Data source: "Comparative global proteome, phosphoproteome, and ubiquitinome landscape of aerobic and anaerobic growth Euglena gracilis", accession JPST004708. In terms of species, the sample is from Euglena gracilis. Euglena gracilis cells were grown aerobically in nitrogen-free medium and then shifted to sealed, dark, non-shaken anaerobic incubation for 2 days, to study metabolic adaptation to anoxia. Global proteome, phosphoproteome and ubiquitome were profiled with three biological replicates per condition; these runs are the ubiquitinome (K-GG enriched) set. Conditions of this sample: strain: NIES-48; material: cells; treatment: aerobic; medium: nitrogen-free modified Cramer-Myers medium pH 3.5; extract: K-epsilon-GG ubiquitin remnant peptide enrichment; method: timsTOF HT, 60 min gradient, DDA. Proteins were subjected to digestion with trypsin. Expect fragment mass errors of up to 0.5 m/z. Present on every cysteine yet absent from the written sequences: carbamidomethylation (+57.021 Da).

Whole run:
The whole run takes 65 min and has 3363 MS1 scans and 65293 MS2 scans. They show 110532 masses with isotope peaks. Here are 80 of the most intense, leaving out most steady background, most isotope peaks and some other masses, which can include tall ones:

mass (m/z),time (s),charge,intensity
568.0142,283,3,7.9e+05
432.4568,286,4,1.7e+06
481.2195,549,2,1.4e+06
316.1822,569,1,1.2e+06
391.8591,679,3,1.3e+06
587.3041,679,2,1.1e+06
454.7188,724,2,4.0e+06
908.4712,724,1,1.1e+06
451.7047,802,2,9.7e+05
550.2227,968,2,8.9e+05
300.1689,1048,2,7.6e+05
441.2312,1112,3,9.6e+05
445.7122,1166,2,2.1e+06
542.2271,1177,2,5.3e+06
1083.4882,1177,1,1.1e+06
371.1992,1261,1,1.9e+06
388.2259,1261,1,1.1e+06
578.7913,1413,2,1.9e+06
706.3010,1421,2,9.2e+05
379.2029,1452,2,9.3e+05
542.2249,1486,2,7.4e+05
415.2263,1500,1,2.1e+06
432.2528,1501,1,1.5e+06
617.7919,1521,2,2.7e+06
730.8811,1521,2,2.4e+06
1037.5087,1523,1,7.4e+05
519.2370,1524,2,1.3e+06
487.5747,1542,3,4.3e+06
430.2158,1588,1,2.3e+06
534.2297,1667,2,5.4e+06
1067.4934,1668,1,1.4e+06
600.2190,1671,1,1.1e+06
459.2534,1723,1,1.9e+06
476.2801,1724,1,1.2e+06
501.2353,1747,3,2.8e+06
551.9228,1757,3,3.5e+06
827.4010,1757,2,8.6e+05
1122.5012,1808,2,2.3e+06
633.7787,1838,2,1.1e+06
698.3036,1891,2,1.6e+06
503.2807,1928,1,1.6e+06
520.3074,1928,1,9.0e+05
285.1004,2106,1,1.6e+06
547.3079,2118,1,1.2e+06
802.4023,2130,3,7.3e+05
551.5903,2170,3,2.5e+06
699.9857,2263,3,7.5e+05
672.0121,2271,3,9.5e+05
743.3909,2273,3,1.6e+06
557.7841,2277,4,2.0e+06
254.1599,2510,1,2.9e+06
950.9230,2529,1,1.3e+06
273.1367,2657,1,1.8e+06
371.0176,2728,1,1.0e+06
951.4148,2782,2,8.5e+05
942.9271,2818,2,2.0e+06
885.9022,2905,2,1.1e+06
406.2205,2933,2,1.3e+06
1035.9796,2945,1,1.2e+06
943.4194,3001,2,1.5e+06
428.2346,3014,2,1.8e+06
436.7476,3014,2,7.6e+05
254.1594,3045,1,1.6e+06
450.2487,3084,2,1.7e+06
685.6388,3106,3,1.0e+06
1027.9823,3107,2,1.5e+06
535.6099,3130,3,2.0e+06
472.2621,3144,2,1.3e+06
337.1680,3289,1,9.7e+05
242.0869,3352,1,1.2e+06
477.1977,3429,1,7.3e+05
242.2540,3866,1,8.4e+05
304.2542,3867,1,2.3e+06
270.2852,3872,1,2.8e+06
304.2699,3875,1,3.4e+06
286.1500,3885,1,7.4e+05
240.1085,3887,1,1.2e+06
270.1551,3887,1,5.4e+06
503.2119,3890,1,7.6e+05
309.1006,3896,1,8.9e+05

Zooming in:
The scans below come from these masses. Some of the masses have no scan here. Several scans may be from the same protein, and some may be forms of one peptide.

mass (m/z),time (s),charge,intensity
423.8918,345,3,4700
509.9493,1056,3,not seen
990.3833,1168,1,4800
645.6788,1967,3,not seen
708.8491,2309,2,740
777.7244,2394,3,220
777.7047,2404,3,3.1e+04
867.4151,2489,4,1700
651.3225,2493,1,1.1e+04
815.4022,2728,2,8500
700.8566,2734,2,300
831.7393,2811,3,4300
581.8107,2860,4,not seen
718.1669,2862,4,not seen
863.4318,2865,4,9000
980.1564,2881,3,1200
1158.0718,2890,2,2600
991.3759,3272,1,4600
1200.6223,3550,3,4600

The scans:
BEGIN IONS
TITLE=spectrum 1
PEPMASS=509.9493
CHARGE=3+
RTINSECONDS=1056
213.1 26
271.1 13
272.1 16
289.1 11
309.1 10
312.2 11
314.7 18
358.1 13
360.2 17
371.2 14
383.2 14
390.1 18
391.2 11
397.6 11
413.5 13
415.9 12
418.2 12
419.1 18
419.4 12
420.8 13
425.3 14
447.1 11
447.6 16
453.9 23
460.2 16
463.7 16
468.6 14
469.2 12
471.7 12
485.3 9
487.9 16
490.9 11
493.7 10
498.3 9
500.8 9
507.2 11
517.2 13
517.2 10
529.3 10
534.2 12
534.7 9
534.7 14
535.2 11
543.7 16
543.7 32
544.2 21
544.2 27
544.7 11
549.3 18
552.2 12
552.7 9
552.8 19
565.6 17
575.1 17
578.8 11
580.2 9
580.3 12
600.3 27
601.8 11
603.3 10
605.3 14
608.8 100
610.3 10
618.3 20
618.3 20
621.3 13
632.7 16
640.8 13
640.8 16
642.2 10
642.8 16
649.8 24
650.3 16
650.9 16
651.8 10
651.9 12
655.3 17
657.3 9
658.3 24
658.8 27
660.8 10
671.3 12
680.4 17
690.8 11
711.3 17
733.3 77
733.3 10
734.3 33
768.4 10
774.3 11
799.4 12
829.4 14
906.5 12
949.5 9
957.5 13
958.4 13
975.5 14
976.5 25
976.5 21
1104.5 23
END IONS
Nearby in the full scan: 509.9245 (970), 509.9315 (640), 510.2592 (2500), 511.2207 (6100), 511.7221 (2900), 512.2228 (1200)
Peak assignments: 289.1 -> y2+ +NR; 418.2 -> y3+ +E; 517.2 -> y4+ +V; 618.3 -> y5+ +T; 733.3 -> y6+ +D; 975.5 -> y7+ +K[GG]; 552.2 -> y8++ +Q; 608.8 -> y9++ +I; 658.3 -> y10++ +V; 213.1 -> b2+ +IV; 312.2 -> b3+ +V; 425.3 -> b4+ +I; 543.7 -> y8-NH3++ or y8-H2O++
First choice: IVVIQK[GG]DTVENR, probability 99%

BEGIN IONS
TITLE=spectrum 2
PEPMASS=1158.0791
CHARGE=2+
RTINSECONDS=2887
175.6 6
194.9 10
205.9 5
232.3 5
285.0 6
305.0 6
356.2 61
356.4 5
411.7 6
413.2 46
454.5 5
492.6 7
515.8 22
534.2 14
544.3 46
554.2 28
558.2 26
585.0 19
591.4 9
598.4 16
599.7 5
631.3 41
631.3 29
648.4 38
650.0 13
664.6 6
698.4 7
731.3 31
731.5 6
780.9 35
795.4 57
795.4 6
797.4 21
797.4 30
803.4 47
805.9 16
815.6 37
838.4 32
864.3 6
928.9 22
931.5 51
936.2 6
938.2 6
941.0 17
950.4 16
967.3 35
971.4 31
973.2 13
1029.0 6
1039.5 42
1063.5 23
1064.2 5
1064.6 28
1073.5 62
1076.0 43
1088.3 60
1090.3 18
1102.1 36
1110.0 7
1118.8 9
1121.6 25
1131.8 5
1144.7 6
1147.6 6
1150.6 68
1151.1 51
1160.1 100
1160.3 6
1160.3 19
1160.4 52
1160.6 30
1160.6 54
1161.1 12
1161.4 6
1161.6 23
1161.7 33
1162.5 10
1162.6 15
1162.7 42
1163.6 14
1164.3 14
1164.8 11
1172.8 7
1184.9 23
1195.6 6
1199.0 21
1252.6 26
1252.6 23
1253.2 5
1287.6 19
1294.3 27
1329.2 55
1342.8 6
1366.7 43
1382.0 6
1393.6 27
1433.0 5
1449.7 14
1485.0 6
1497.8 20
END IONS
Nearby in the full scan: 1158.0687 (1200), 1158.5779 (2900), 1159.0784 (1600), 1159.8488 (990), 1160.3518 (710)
Peak assignments: 554.2 -> y4+; 795.4 -> y6+ +IQ; 967.3 -> y8+ +TA; 1195.6 -> y10+ +NN; 598.4 -> y10++; 1252.6 -> y11+ +G; 1073.5 -> y18++; 413.2 -> b3+ +GLK[GG]; 544.3 -> b4+ +M; 631.3 -> b5+ +S; 803.4 -> b7+ +AT; 950.4 -> b8+ +F; 1063.5 -> b9+ +I; 1449.7 -> b13+; 1064.2 -> y18-H2O++
First choice: GLK[GG]MSATFIGNNTAIQEMFK, probability 99%

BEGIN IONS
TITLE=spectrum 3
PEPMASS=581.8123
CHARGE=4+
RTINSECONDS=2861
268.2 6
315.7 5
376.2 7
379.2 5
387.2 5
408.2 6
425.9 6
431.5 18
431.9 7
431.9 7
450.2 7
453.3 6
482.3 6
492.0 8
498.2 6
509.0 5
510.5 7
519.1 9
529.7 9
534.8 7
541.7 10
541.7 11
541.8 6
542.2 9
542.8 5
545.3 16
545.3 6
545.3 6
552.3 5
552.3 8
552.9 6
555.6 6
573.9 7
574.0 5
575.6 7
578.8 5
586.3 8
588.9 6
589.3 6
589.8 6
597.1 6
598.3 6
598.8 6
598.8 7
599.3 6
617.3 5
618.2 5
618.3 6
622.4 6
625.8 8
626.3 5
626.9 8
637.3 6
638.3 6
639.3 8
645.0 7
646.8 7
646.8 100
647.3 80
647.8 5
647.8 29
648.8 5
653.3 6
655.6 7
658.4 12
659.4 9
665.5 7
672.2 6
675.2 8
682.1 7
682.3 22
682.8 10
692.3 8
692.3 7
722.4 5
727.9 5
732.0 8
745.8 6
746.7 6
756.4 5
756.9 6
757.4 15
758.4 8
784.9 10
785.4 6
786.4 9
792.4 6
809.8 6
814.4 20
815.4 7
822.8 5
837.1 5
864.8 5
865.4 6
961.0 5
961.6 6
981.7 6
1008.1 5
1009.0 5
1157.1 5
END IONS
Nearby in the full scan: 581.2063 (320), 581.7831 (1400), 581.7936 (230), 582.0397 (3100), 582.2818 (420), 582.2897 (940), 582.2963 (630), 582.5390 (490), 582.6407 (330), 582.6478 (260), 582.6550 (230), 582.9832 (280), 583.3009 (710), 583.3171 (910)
Peak assignments: 541.7 -> y9++; 646.8 -> y11++ +PL; 682.3 -> y12++ +A; 692.3 -> y18+++; 545.3 -> b4+; 658.4 -> b5+ +L; 757.4 -> b6+ +V; 814.4 -> b7+ +G; 961.6 -> b8+ +F; 529.7 -> b14+++; 786.4 -> a7+; 784.9 -> y14++ or b14-H2O++; 758.4 -> b6+ isotope; 815.4 -> b7+ isotope
First choice: LHFFLVGFAPLTSRGSQQYR, probability 99%

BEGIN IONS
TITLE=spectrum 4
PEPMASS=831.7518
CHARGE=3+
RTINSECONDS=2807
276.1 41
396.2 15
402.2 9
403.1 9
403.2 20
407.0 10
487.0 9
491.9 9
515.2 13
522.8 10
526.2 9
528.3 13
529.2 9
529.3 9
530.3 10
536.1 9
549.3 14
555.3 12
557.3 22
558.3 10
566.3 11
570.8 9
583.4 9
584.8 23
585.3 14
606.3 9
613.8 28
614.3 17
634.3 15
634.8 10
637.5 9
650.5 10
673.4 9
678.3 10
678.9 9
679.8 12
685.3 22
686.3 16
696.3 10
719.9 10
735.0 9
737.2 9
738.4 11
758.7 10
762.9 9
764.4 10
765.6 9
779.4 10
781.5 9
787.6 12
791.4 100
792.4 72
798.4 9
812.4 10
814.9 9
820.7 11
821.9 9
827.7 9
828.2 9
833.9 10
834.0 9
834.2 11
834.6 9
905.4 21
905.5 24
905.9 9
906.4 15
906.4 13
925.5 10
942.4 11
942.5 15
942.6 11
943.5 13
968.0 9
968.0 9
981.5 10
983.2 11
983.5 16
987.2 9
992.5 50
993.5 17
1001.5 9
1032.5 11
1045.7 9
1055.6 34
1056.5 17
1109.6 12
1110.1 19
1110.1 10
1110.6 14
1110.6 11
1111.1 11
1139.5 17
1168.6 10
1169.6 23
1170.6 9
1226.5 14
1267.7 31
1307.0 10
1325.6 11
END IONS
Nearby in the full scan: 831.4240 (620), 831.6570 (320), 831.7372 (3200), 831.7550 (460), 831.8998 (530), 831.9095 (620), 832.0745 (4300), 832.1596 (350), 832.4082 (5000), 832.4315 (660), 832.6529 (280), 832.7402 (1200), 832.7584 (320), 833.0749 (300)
Peak assignments: 403.2 -> y3+ +DIR; 566.3 -> y4+ +Y; 791.4 -> y6+ +PQ; 905.5 -> y7+ +N; 992.5 -> y8+ +S; 1139.5 -> y9+ +M[Oxidation]; 1226.5 -> y10+ +S; 1325.6 -> y11+ +V; 719.9 -> y12++ +L; 1109.6 -> y20++; 276.1 -> b3+ +AGM[Oxidation]; 557.3 -> b6+ +PAL; 685.3 -> b7+ +Q; 942.5 -> b10+ +GSI; 1055.6 -> b11+ +L; 528.3 -> b11++; 1168.6 -> b12+ +L; 584.8 -> b12++; 1267.7 -> b13+ +V; 634.3 -> b13++; 549.3 -> y4-NH3+; 812.4 -> b9-NH3+; 558.3 -> b6+ isotope; 993.5 -> y8+ isotope; 1056.5 -> b11+ isotope
First choice: AGM[Oxidation]PALQGSILLVSM[Oxidation]SNPQYDIR, probability 99%

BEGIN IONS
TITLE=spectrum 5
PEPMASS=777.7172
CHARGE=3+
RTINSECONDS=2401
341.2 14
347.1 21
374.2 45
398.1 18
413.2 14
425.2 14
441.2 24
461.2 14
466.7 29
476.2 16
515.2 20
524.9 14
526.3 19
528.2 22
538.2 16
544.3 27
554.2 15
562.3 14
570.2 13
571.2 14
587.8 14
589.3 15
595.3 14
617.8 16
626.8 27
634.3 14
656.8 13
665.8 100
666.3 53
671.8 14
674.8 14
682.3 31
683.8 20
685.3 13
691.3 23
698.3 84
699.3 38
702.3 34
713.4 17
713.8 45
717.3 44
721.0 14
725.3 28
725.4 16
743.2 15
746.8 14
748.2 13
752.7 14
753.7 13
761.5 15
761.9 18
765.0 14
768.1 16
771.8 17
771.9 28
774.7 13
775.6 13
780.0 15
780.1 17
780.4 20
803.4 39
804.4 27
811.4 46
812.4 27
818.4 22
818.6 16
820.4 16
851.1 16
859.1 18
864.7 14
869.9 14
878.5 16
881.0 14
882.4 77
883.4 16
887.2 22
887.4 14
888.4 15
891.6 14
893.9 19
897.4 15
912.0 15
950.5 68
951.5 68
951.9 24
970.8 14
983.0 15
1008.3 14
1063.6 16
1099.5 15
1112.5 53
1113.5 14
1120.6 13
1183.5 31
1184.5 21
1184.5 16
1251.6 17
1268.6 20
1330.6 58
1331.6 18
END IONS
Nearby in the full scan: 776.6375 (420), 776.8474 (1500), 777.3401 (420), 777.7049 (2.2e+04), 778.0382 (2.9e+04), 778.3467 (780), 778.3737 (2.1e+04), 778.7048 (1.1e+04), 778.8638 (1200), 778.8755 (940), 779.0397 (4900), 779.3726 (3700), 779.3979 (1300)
Relative to scan 2, this peptide measures about 15.99 Da heavier. The peaks in common include that scan's b3+, b4+, b7+, b8+ and b9+. Shifted by that mass: that scan's y4+ to 570.2, y6+ to 811.4, y11+ to 1268.6.
Peak assignments: 441.2 -> y3+ +M[Oxidation]FK; 570.2 -> y4+ +E; 698.3 -> y5+ +Q; 811.4 -> y6+ +I; 882.4 -> y7+ +A; 1268.6 -> y11+; 691.3 -> y12++ +I; 765.0 -> y13++ +F; 851.1 -> y15++ +AT; 413.2 -> b3+ +GLK[GG]; 544.3 -> b4+ +M; 702.3 -> b6+ +SA; 803.4 -> b7+ +T; 950.5 -> b8+ +F; 1063.6 -> b9+ +I; 1120.6 -> b10+ +G; 617.8 -> b11++ +N; 674.8 -> b12++ +N; 725.3 -> b13++ +T; 526.3 -> b4-H2O+; 685.3 -> b6-NH3+; 1330.6 -> b12-H2O+; 665.8 -> b12-H2O++; 699.3 -> y5+ isotope; 812.4 -> y6+ isotope; 883.4 -> y7+ isotope; 1331.6 -> b12-H2O+ isotope
First choice: GLK[GG]MSATFIGNNTAIQEM[Oxidation]FK, probability 99%

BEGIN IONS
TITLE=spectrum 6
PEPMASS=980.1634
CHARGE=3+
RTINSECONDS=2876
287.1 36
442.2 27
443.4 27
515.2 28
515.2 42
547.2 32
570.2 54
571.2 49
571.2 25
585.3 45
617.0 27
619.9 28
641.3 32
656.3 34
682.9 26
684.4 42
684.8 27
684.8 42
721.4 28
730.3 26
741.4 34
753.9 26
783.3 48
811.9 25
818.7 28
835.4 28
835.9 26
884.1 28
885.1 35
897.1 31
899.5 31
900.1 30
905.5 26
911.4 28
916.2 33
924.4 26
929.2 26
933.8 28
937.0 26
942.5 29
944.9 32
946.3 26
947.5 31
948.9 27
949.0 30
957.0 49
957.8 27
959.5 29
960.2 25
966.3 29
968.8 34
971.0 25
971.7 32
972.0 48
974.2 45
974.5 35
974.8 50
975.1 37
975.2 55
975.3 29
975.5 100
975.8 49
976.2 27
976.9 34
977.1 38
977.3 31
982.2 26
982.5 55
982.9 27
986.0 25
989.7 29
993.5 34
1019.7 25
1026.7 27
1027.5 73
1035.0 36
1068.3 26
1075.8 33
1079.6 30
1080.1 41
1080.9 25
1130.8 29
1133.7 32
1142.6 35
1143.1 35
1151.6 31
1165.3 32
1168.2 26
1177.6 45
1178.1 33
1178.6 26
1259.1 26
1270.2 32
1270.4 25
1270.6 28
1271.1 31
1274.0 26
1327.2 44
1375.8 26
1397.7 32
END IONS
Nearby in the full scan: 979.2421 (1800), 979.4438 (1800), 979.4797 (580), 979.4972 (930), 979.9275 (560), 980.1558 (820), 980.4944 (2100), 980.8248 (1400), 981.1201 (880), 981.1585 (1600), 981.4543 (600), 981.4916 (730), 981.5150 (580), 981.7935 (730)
Peak assignments: 570.2 -> y4+; 1027.5 -> y9+; 971.0 -> y17++; 1035.0 -> y18++ +Q; 1142.6 -> y20++ +TI; 1177.6 -> y21++ +A; 1270.2 -> y23++ +NA; 885.1 -> y24+++ +L; 287.1 -> b3+ +TNA; 585.3 -> b6+ +LNA; 656.3 -> b7+ +A; 899.5 -> b17++; 957.0 -> b18++ +N; 1259.1 -> b24++; 974.2 -> precursor-H2O+++
First choice: TNALNAATIQASKTIIWNGPM[Oxidation]GVFEM[Oxidation]K, probability 90%

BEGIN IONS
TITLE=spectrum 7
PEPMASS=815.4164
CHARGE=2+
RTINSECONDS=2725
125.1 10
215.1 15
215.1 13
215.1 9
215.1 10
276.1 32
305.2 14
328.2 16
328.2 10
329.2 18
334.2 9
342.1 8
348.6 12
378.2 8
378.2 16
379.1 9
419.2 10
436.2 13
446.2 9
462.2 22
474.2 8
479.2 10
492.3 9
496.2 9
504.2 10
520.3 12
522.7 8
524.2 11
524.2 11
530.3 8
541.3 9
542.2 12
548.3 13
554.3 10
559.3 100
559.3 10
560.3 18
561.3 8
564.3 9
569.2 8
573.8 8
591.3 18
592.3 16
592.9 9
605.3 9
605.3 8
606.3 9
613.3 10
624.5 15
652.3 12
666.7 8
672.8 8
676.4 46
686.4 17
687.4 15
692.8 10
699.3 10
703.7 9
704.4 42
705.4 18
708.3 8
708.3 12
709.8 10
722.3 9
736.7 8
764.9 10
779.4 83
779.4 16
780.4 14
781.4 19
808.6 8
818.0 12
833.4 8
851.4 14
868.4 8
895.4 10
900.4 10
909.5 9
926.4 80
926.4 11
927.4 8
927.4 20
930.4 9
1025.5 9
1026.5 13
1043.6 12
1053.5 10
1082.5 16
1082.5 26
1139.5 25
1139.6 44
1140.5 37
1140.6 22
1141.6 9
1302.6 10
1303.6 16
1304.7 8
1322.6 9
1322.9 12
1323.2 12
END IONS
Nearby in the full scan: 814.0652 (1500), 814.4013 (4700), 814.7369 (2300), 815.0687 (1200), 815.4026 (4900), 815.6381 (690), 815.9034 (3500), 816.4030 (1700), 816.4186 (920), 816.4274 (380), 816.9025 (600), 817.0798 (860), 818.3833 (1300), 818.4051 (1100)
Peak assignments: 276.1 -> y2+ +TR; 462.2 -> y4+ +AD; 559.3 -> y5+ +P; 722.3 -> y6+ +Y; 779.4 -> y7+ +G; 926.4 -> y8+ +F; 1025.5 -> y9+ +V; 1082.5 -> y10+ +G; 1139.6 -> y11+ +G; 1302.6 -> y12+ +Y; 708.3 -> y13++ +L; 764.9 -> y14++ +L; 215.1 -> b2+ +TL; 328.2 -> b3+ +L; 548.3 -> b5+ +YG; 605.3 -> b6+ +G; 704.4 -> b7+ +V; 851.4 -> b8+ +F; 474.2 -> b4-NH3+; 530.3 -> b5-H2O+; 686.4 -> b7-H2O+; 833.4 -> b8-H2O+; 1053.5 -> b10-H2O+; 520.3 -> a5+; 676.4 -> a7+; 542.2 -> y5-NH3+ or y10++; 705.4 -> b7+ isotope; 1140.5 -> y11+ isotope
First choice: TLLYGGVFGYPADTR, probability 99%

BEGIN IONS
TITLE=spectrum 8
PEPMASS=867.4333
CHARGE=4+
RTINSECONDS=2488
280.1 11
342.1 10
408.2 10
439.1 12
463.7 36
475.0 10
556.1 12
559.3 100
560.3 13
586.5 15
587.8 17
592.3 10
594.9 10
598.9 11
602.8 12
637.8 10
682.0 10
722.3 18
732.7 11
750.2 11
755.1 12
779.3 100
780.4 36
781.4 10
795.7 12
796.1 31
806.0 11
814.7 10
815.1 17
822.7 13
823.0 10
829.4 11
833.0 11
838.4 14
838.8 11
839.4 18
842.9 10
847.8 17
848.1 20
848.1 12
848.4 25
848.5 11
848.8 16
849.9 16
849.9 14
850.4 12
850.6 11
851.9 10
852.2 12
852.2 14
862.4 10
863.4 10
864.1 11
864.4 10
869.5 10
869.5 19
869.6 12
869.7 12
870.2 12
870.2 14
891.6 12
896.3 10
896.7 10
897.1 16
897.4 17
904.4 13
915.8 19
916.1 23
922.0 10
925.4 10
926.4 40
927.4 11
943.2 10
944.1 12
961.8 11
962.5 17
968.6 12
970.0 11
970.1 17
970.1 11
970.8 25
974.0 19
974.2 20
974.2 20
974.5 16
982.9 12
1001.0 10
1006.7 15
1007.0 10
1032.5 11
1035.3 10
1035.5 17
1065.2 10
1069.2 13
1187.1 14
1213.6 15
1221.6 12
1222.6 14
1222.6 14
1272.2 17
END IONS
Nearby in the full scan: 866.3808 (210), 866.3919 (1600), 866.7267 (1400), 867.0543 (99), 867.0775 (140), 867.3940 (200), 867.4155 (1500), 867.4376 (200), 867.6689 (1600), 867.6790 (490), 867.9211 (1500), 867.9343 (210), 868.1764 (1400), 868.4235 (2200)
Compared with scan 7, the neutral mass is about 1836.89 Da heavier. Recurring here: scan 7's y5+, y6+, y7+ and y8+.
Peak assignments: 559.3 -> y5+; 722.3 -> y6+ +Y; 779.3 -> y7+ +G; 926.4 -> y8+ +F; 463.7 -> y8++; 970.1 -> b17++; 796.1 -> b21+++; 1221.6 -> b22++ +G; 1069.2 -> y19++ or y29+++; 560.3 -> y5+ isotope; 780.4 -> y7+ isotope; 927.4 -> y8+ isotope
First choice: VYTSRYIGSM[Oxidation]VGDVHRTLLYGGVFGYPADTR, probability 99%

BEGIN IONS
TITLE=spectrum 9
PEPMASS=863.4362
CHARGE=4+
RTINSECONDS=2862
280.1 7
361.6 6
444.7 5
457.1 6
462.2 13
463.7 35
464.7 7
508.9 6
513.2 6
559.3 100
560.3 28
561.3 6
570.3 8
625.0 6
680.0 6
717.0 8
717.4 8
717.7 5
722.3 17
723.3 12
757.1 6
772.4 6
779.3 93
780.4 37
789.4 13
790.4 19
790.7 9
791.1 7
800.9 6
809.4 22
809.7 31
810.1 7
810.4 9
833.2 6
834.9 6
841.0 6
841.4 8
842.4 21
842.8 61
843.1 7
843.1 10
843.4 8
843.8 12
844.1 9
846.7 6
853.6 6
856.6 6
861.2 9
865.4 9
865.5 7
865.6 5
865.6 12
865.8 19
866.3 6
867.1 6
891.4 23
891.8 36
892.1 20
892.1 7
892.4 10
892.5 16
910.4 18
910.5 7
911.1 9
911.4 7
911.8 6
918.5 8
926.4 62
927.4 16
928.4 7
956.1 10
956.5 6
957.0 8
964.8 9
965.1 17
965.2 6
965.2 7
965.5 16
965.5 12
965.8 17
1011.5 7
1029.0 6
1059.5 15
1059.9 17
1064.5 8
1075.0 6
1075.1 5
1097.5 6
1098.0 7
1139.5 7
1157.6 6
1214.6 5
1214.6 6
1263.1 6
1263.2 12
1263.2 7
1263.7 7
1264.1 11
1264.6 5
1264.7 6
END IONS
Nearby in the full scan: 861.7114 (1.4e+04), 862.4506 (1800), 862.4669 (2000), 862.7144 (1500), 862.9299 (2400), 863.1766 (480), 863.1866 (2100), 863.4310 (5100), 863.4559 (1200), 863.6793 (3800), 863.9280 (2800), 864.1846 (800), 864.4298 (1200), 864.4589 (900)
Compared with scan 8, this peptide measures about 15.99 Da lighter. The peaks in common include that scan's y5+, y6+, y7+, y8+ and y8++. Moved by the same mass, divided by the ion's charge: scan 8's b21+++ to 790.4.
Peak assignments: 462.2 -> y4+; 559.3 -> y5+ +P; 722.3 -> y6+ +Y; 779.3 -> y7+ +G; 926.4 -> y8+ +F; 463.7 -> y8++; 1139.5 -> y11+ +GGV; 570.3 -> y11++; 1011.5 -> y18++; 1097.5 -> y20++ +GD; 1075.0 -> b19++; 717.4 -> b19+++; 790.4 -> b21+++ +YG; 809.7 -> b22+++ +G; 1263.2 -> b23++ +V; 842.8 -> b23+++; 891.8 -> b24+++ +F; 965.1 -> b26+++ +GY; 1059.5 -> b29+++ +PAD; 1064.5 -> y10-H2O+; 865.4 -> b7-H2O+; 560.3 -> y5+ isotope; 780.4 -> y7+ isotope; 927.4 -> y8+ isotope
First choice: VYTSRYIGSMVGDVHRTLLYGGVFGYPADTR, probability 99%

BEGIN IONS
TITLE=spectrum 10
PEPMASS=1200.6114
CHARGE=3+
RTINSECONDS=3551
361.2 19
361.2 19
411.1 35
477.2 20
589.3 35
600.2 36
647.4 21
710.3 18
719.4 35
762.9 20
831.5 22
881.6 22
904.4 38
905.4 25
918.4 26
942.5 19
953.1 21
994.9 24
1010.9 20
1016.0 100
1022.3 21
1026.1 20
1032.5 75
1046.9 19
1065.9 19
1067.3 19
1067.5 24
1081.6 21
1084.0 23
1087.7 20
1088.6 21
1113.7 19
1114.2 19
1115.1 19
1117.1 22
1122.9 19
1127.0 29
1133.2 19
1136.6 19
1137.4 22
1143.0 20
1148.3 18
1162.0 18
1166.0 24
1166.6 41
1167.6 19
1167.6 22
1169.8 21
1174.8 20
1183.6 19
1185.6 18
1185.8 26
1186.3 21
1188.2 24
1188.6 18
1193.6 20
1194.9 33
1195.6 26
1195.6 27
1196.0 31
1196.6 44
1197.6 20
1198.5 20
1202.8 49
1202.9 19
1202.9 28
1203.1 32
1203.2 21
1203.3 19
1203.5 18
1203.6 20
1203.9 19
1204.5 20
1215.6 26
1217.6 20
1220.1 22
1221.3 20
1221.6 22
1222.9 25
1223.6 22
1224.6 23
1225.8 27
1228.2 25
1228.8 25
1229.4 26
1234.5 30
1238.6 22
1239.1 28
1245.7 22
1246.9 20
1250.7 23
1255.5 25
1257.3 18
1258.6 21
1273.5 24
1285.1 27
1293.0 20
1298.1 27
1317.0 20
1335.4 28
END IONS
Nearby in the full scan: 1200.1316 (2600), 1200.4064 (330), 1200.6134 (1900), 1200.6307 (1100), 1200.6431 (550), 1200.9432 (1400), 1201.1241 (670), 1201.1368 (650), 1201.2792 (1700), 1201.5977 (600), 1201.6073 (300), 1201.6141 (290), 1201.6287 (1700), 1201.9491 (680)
Peak assignments: 361.2 -> y3+ +TIK; 589.3 -> y5+ +DL; 831.5 -> y7+ +LE; 1032.5 -> y9+ +SN; 1195.6 -> y10+ +Y; 719.4 -> y12++ +IQ; 1217.6 -> y21++; 904.4 -> b8+; 1067.5 -> b9+ +Y; 1166.6 -> b10+ +V; 1223.6 -> b11+ +G; 1202.8 -> b21++; 1016.0 -> b18-H2O++; 1194.9 -> precursor-H2O+++; 905.4 -> b8+ isotope; 1167.6 -> b10+ isotope
First choice: TYLQGQNVYVGTSIYFTLDIQYSNLEDLTIK, probability 90%

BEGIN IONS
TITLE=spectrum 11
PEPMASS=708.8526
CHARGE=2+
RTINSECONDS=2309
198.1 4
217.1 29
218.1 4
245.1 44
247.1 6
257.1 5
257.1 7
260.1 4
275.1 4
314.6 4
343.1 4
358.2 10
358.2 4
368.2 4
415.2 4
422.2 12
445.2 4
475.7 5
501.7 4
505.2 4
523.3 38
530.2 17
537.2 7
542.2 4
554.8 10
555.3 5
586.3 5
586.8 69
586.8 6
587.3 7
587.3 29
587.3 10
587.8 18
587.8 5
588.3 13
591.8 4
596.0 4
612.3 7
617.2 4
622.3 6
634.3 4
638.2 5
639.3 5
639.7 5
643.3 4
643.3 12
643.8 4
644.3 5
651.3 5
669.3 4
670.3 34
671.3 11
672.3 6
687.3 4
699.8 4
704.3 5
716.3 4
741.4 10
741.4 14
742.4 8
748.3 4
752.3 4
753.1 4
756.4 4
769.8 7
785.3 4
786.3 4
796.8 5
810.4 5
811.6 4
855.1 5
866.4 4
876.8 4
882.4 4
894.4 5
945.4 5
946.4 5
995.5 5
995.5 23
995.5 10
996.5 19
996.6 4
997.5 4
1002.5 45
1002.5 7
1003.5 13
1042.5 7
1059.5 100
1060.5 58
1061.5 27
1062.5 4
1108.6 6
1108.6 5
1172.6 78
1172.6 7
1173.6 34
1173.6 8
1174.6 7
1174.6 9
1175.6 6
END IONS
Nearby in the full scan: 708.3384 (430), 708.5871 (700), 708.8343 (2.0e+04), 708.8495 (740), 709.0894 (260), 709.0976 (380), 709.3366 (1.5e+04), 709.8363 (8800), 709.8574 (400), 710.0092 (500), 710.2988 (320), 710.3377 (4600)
Peak assignments: 275.1 -> y2+ +QK; 422.2 -> y3+ +F; 523.3 -> y4+ +T; 670.3 -> y5+ +F; 741.4 -> y6+ +A; 945.4 -> y8+ +GM[Oxidation]; 1002.5 -> y9+ +G; 1059.5 -> y10+ +G; 530.2 -> y10++; 1172.6 -> y11+ +I; 586.8 -> y11++; 643.3 -> y12++ +I; 245.1 -> b2+ +MI; 358.2 -> b3+ +I; 415.2 -> b4+ +G; 894.4 -> b9+; 995.5 -> b10+ +T; 257.1 -> y2-H2O+; 505.2 -> y4-H2O+; 1042.5 -> y10-NH3+; 217.1 -> a2+; 866.4 -> a9+; 671.3 -> y5+ isotope; 742.4 -> y6+ isotope; 1060.5 -> y10+ isotope
First choice: MIIGGGM[Oxidation]AFTFQK, probability 99%

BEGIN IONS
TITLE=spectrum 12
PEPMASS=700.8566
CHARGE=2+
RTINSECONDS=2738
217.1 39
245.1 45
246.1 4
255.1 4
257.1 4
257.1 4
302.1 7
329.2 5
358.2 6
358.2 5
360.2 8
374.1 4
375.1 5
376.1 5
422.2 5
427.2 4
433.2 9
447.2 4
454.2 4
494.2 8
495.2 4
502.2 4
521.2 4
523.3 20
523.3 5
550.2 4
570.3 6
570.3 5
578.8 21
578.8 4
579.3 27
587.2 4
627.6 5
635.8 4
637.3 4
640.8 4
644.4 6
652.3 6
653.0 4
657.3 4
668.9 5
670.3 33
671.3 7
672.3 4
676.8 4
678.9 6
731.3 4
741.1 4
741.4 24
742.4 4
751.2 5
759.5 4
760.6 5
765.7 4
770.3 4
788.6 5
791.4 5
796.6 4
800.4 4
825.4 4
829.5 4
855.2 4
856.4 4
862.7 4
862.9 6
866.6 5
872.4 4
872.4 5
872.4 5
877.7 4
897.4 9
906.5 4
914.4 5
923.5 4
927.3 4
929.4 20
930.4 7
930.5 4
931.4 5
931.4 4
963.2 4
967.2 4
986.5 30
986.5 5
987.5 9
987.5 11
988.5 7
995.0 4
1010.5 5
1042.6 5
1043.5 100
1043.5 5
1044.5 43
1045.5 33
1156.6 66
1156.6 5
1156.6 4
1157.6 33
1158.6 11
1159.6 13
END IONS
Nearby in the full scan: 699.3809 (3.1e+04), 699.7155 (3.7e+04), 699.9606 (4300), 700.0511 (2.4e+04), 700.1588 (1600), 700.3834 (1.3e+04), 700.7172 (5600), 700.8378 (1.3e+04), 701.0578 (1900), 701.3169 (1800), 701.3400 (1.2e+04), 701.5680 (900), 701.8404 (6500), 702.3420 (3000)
Relative to scan 11, the neutral mass is about 15.99 Da lighter. Shared peaks include that scan's b2+, b3+, y3+, y4+, y5+ and y6+. Shifted by that mass, divided by the ion's charge: that scan's y8+ to 929.4, y9+ to 986.5, y10+ to 1043.5, y11+ to 1156.6, y11++ to 579.3.
Peak assignments: 422.2 -> y3+ +FQK; 523.3 -> y4+ +T; 670.3 -> y5+ +F; 741.4 -> y6+ +A; 872.4 -> y7+ +M; 929.4 -> y8+ +G; 986.5 -> y9+ +G; 1043.5 -> y10+ +G; 1156.6 -> y11+ +I; 579.3 -> y11++; 245.1 -> b2+ +MI; 358.2 -> b3+ +I; 731.3 -> b8+; 257.1 -> y2-H2O+; 652.3 -> y5-H2O+; 454.2 -> b5-H2O+; 217.1 -> a2+; 671.3 -> y5+ isotope; 742.4 -> y6+ isotope; 930.4 -> y8+ isotope
First choice: MIIGGGMAFTFQK, probability 99%

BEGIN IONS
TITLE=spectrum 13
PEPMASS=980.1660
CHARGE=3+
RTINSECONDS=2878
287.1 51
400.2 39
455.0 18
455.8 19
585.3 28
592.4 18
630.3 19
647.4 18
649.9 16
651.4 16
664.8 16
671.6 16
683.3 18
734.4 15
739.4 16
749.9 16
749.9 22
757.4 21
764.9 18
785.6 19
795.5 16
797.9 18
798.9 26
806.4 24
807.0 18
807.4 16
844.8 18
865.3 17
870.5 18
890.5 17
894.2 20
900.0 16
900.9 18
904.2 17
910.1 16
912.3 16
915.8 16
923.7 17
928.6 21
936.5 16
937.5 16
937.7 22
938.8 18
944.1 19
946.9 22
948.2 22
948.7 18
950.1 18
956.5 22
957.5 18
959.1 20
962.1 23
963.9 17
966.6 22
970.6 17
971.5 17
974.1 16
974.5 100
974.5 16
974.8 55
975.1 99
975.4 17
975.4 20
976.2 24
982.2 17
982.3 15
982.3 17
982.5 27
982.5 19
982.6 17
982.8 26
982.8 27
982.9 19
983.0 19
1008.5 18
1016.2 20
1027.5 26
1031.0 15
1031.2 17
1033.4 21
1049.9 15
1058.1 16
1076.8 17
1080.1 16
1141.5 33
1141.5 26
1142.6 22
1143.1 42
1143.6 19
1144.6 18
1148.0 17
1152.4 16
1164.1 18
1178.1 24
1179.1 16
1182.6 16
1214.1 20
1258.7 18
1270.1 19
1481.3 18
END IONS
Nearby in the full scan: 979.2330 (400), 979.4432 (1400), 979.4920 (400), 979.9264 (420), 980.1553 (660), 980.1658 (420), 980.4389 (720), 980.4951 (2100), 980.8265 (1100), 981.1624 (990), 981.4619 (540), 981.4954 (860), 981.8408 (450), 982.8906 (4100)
The same precursor as scan 6 and at about the same time. Shared peaks include that scan's b3+, b6+, b24++, y9+, y21++ and y23++.
Peak assignments: 1027.5 -> y9+; 1141.5 -> y10+ +N; 1178.1 -> y21++; 1270.1 -> y23++ +NA; 287.1 -> b3+ +TNA; 400.2 -> b4+ +L; 585.3 -> b6+ +NA; 757.4 -> b8+ +AT; 870.5 -> b9+ +I; 749.9 -> b15++; 806.4 -> b16++ +I; 956.5 -> b18++ +WN; 1258.7 -> b24++; 974.5 -> precursor-H2O+++
First choice: TNALNAATIQASKTIIWNGPM[Oxidation]GVFEM[Oxidation]K, probability 99%

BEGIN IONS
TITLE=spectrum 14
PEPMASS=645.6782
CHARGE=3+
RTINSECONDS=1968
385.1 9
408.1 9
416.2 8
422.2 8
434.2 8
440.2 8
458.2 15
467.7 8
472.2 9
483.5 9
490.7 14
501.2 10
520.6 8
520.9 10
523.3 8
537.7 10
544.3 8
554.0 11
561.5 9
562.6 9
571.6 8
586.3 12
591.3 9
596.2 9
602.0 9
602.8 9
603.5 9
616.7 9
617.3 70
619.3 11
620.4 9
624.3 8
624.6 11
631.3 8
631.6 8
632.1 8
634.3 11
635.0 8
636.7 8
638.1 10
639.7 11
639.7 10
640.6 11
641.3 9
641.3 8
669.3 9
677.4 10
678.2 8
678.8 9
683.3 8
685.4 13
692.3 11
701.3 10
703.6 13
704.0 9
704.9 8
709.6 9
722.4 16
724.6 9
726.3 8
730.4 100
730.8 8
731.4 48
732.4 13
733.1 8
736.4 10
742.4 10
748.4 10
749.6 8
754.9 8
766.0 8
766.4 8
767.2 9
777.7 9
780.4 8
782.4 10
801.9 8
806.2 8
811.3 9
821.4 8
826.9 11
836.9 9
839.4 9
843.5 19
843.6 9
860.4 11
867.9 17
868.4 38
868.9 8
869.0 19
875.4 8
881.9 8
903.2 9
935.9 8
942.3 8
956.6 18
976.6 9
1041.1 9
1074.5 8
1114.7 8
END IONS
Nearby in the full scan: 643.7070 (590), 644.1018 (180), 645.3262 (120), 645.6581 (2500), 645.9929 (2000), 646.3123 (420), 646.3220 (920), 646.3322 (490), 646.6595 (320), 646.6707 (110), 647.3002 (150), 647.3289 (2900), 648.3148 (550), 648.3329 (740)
Peak assignments: 617.3 -> y4+; 730.4 -> y5+ +I; 843.5 -> y6+ +L; 422.2 -> y6++; 956.6 -> y7+ +L; 1114.7 -> y9+ +GT; 631.3 -> y10++ +M[Oxidation]; 782.4 -> y14++; 839.4 -> y16++ +GG; 868.4 -> y17++ +G; 821.4 -> b10+; 801.9 -> y15-H2O++; 1074.5 -> b13-H2O+; 703.6 -> y12++ or b16++
First choice: SLGGGTGSGM[Oxidation]GTLLISK[GG]IR, probability 99%

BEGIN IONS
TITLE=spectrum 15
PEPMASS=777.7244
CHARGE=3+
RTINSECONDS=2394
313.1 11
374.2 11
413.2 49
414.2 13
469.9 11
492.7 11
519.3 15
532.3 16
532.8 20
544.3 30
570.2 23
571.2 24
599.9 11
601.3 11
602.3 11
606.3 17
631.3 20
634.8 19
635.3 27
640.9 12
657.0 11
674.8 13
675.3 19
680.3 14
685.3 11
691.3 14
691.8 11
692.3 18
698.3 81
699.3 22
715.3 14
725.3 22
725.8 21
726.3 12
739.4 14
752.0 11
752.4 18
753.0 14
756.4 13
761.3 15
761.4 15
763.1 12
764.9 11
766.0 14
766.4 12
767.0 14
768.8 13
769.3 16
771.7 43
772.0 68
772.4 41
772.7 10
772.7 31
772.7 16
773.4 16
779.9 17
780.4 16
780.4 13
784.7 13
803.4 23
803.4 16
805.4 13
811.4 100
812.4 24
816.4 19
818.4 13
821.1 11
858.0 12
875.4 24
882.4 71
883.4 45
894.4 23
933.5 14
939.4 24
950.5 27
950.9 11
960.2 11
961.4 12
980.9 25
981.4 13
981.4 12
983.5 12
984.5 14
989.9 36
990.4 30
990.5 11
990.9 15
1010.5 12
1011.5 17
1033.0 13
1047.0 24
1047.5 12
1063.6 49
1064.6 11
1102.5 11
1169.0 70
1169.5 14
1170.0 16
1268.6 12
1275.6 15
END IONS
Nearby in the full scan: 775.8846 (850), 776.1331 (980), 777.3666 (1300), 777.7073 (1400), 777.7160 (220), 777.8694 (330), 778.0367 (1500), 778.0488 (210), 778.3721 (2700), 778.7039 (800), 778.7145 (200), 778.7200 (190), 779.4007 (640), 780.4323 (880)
Same precursor as scan 5 and at about the same time. Shared peaks include scan 5's b13++, y4+, y5+, y6+, y7+, y11+, y12++ and y13++.
Peak assignments: 570.2 -> y4+; 698.3 -> y5+ +Q; 811.4 -> y6+ +I; 882.4 -> y7+ +A; 983.5 -> y8+ +T; 606.3 -> y10++ +NN; 1268.6 -> y11+ +G; 634.8 -> y11++; 691.3 -> y12++ +I; 764.9 -> y13++ +F; 894.4 -> y16++ +SAT; 960.2 -> y17++ +M; 413.2 -> b3+ +GLK[GG]; 544.3 -> b4+ +M; 631.3 -> b5+ +S; 803.4 -> b7+ +AT; 950.5 -> b8+ +F; 1063.6 -> b9+ +I; 532.3 -> b9++; 674.8 -> b12++ +GNN; 725.3 -> b13++ +T; 680.3 -> y5-H2O+; 685.3 -> b6-NH3+; 933.5 -> b8-NH3+; 772.0 -> precursor-H2O+++; 414.2 -> b3+ isotope; 699.3 -> y5+ isotope; 812.4 -> y6+ isotope; 883.4 -> y7+ isotope; 1064.6 -> b9+ isotope
First choice: GLK[GG]MSATFIGNNTAIQEM[Oxidation]FK, probability 99%

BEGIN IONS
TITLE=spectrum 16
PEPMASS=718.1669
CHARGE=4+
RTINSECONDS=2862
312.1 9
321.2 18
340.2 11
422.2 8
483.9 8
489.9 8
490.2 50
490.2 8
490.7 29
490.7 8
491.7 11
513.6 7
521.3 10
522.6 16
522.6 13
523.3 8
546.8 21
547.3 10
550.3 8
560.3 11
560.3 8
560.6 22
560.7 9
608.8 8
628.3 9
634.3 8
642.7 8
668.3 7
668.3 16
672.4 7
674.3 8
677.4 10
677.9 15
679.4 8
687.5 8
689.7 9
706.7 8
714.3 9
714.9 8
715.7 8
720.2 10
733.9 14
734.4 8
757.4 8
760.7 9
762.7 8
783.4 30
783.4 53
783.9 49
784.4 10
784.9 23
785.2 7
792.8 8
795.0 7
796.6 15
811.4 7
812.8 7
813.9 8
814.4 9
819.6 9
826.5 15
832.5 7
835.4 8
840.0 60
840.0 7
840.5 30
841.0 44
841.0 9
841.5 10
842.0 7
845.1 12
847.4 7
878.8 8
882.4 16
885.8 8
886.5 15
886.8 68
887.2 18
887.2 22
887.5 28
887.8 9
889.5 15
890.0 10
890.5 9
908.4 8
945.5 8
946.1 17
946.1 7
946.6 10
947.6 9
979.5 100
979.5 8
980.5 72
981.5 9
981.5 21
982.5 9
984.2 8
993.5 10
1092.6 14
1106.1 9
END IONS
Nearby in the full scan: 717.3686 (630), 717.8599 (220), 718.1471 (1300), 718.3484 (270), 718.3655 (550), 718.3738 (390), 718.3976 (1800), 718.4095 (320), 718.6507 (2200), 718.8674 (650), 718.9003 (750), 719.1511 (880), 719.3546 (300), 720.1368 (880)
Peak assignments: 321.2 -> y3+ +SSK; 422.2 -> y4+ +T; 521.3 -> y5+ +V; 668.3 -> y6+ +F; 783.4 -> y7+ +D; 882.4 -> y8+ +V; 979.5 -> y9+ +P; 490.2 -> y9++; 1092.6 -> y10+ +L; 886.8 -> y25+++; 840.0 -> b16++; 889.5 -> b17++ +V; 946.1 -> b18++ +L; 783.9 -> b15++ or b22+++
First choice: IVPEIMAKAKAKGVEIVLPVDFVTSSK, probability 99%

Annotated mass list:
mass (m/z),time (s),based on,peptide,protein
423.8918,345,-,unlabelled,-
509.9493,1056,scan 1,IVVIQK[GG]DTVENR,PTBP-E
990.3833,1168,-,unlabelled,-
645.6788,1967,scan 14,SLGGGTGSGM[Oxidation]GTLLISK[GG]IR,TUBB
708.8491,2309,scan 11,MIIGGGM[Oxidation]AFTFQK,PGKP
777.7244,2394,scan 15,GLK[GG]MSATFIGNNTAIQEM[Oxidation]FK,TUBB
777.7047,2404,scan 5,GLK[GG]MSATFIGNNTAIQEM[Oxidation]FK,TUBB
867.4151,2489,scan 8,VYTSRYIGSM[Oxidation]VGDVHRTLLYGGVFGYPADTR,FBP
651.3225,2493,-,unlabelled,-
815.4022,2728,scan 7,TLLYGGVFGYPADTR,FBP
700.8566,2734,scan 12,MIIGGGMAFTFQK,PGKP
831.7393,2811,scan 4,AGM[Oxidation]PALQGSILLVSM[Oxidation]SNPQYDIR,PTBP-E
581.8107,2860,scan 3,LHFFLVGFAPLTSRGSQQYR,TUBB
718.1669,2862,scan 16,IVPEIMAKAKAKGVEIVLPVDFVTSSK,PGKP
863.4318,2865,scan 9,VYTSRYIGSMVGDVHRTLLYGGVFGYPADTR,FBP
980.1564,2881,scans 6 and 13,TNALNAATIQASKTIIWNGPM[Oxidation]GVFEM[Oxidation]K,PGKP
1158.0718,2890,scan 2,GLK[GG]MSATFIGNNTAIQEMFK,TUBB
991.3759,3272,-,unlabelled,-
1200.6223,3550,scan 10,TYLQGQNVYVGTSIYFTLDIQYSNLEDLTIK,PTBP-E

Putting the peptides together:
- Scans 1, 4 and 10: 3 peptides of Polypyrimidine tract-binding protein 1/2 (PTBP-E, A0AA51YE80, Euglena gracilis). These scans cover residues 88-110, 133-144 and 162-192 of its 284 residues.
- Scans 2, 3, 5, 14 and 15: 3 peptides of Tubulin beta chain (TUBB, P12457, Euglena gracilis). These scans cover residues 136-154, 260-279 and 357-376 of its 442 residues.
- Scans 6, 11, 12, 13 and 16: 3 peptides of Phosphoglycerate kinase (PGKP, Q66PT3, Euglena gracilis). These scans cover residues 49-75, 390-402 and 421-447 of its 1000 residues.
- Scans 7, 8 and 9: 2 peptides of fructose-bisphosphatase (FBP, A3QSS7, Euglena gracilis). These scans cover residues 445-475 of its 555 residues.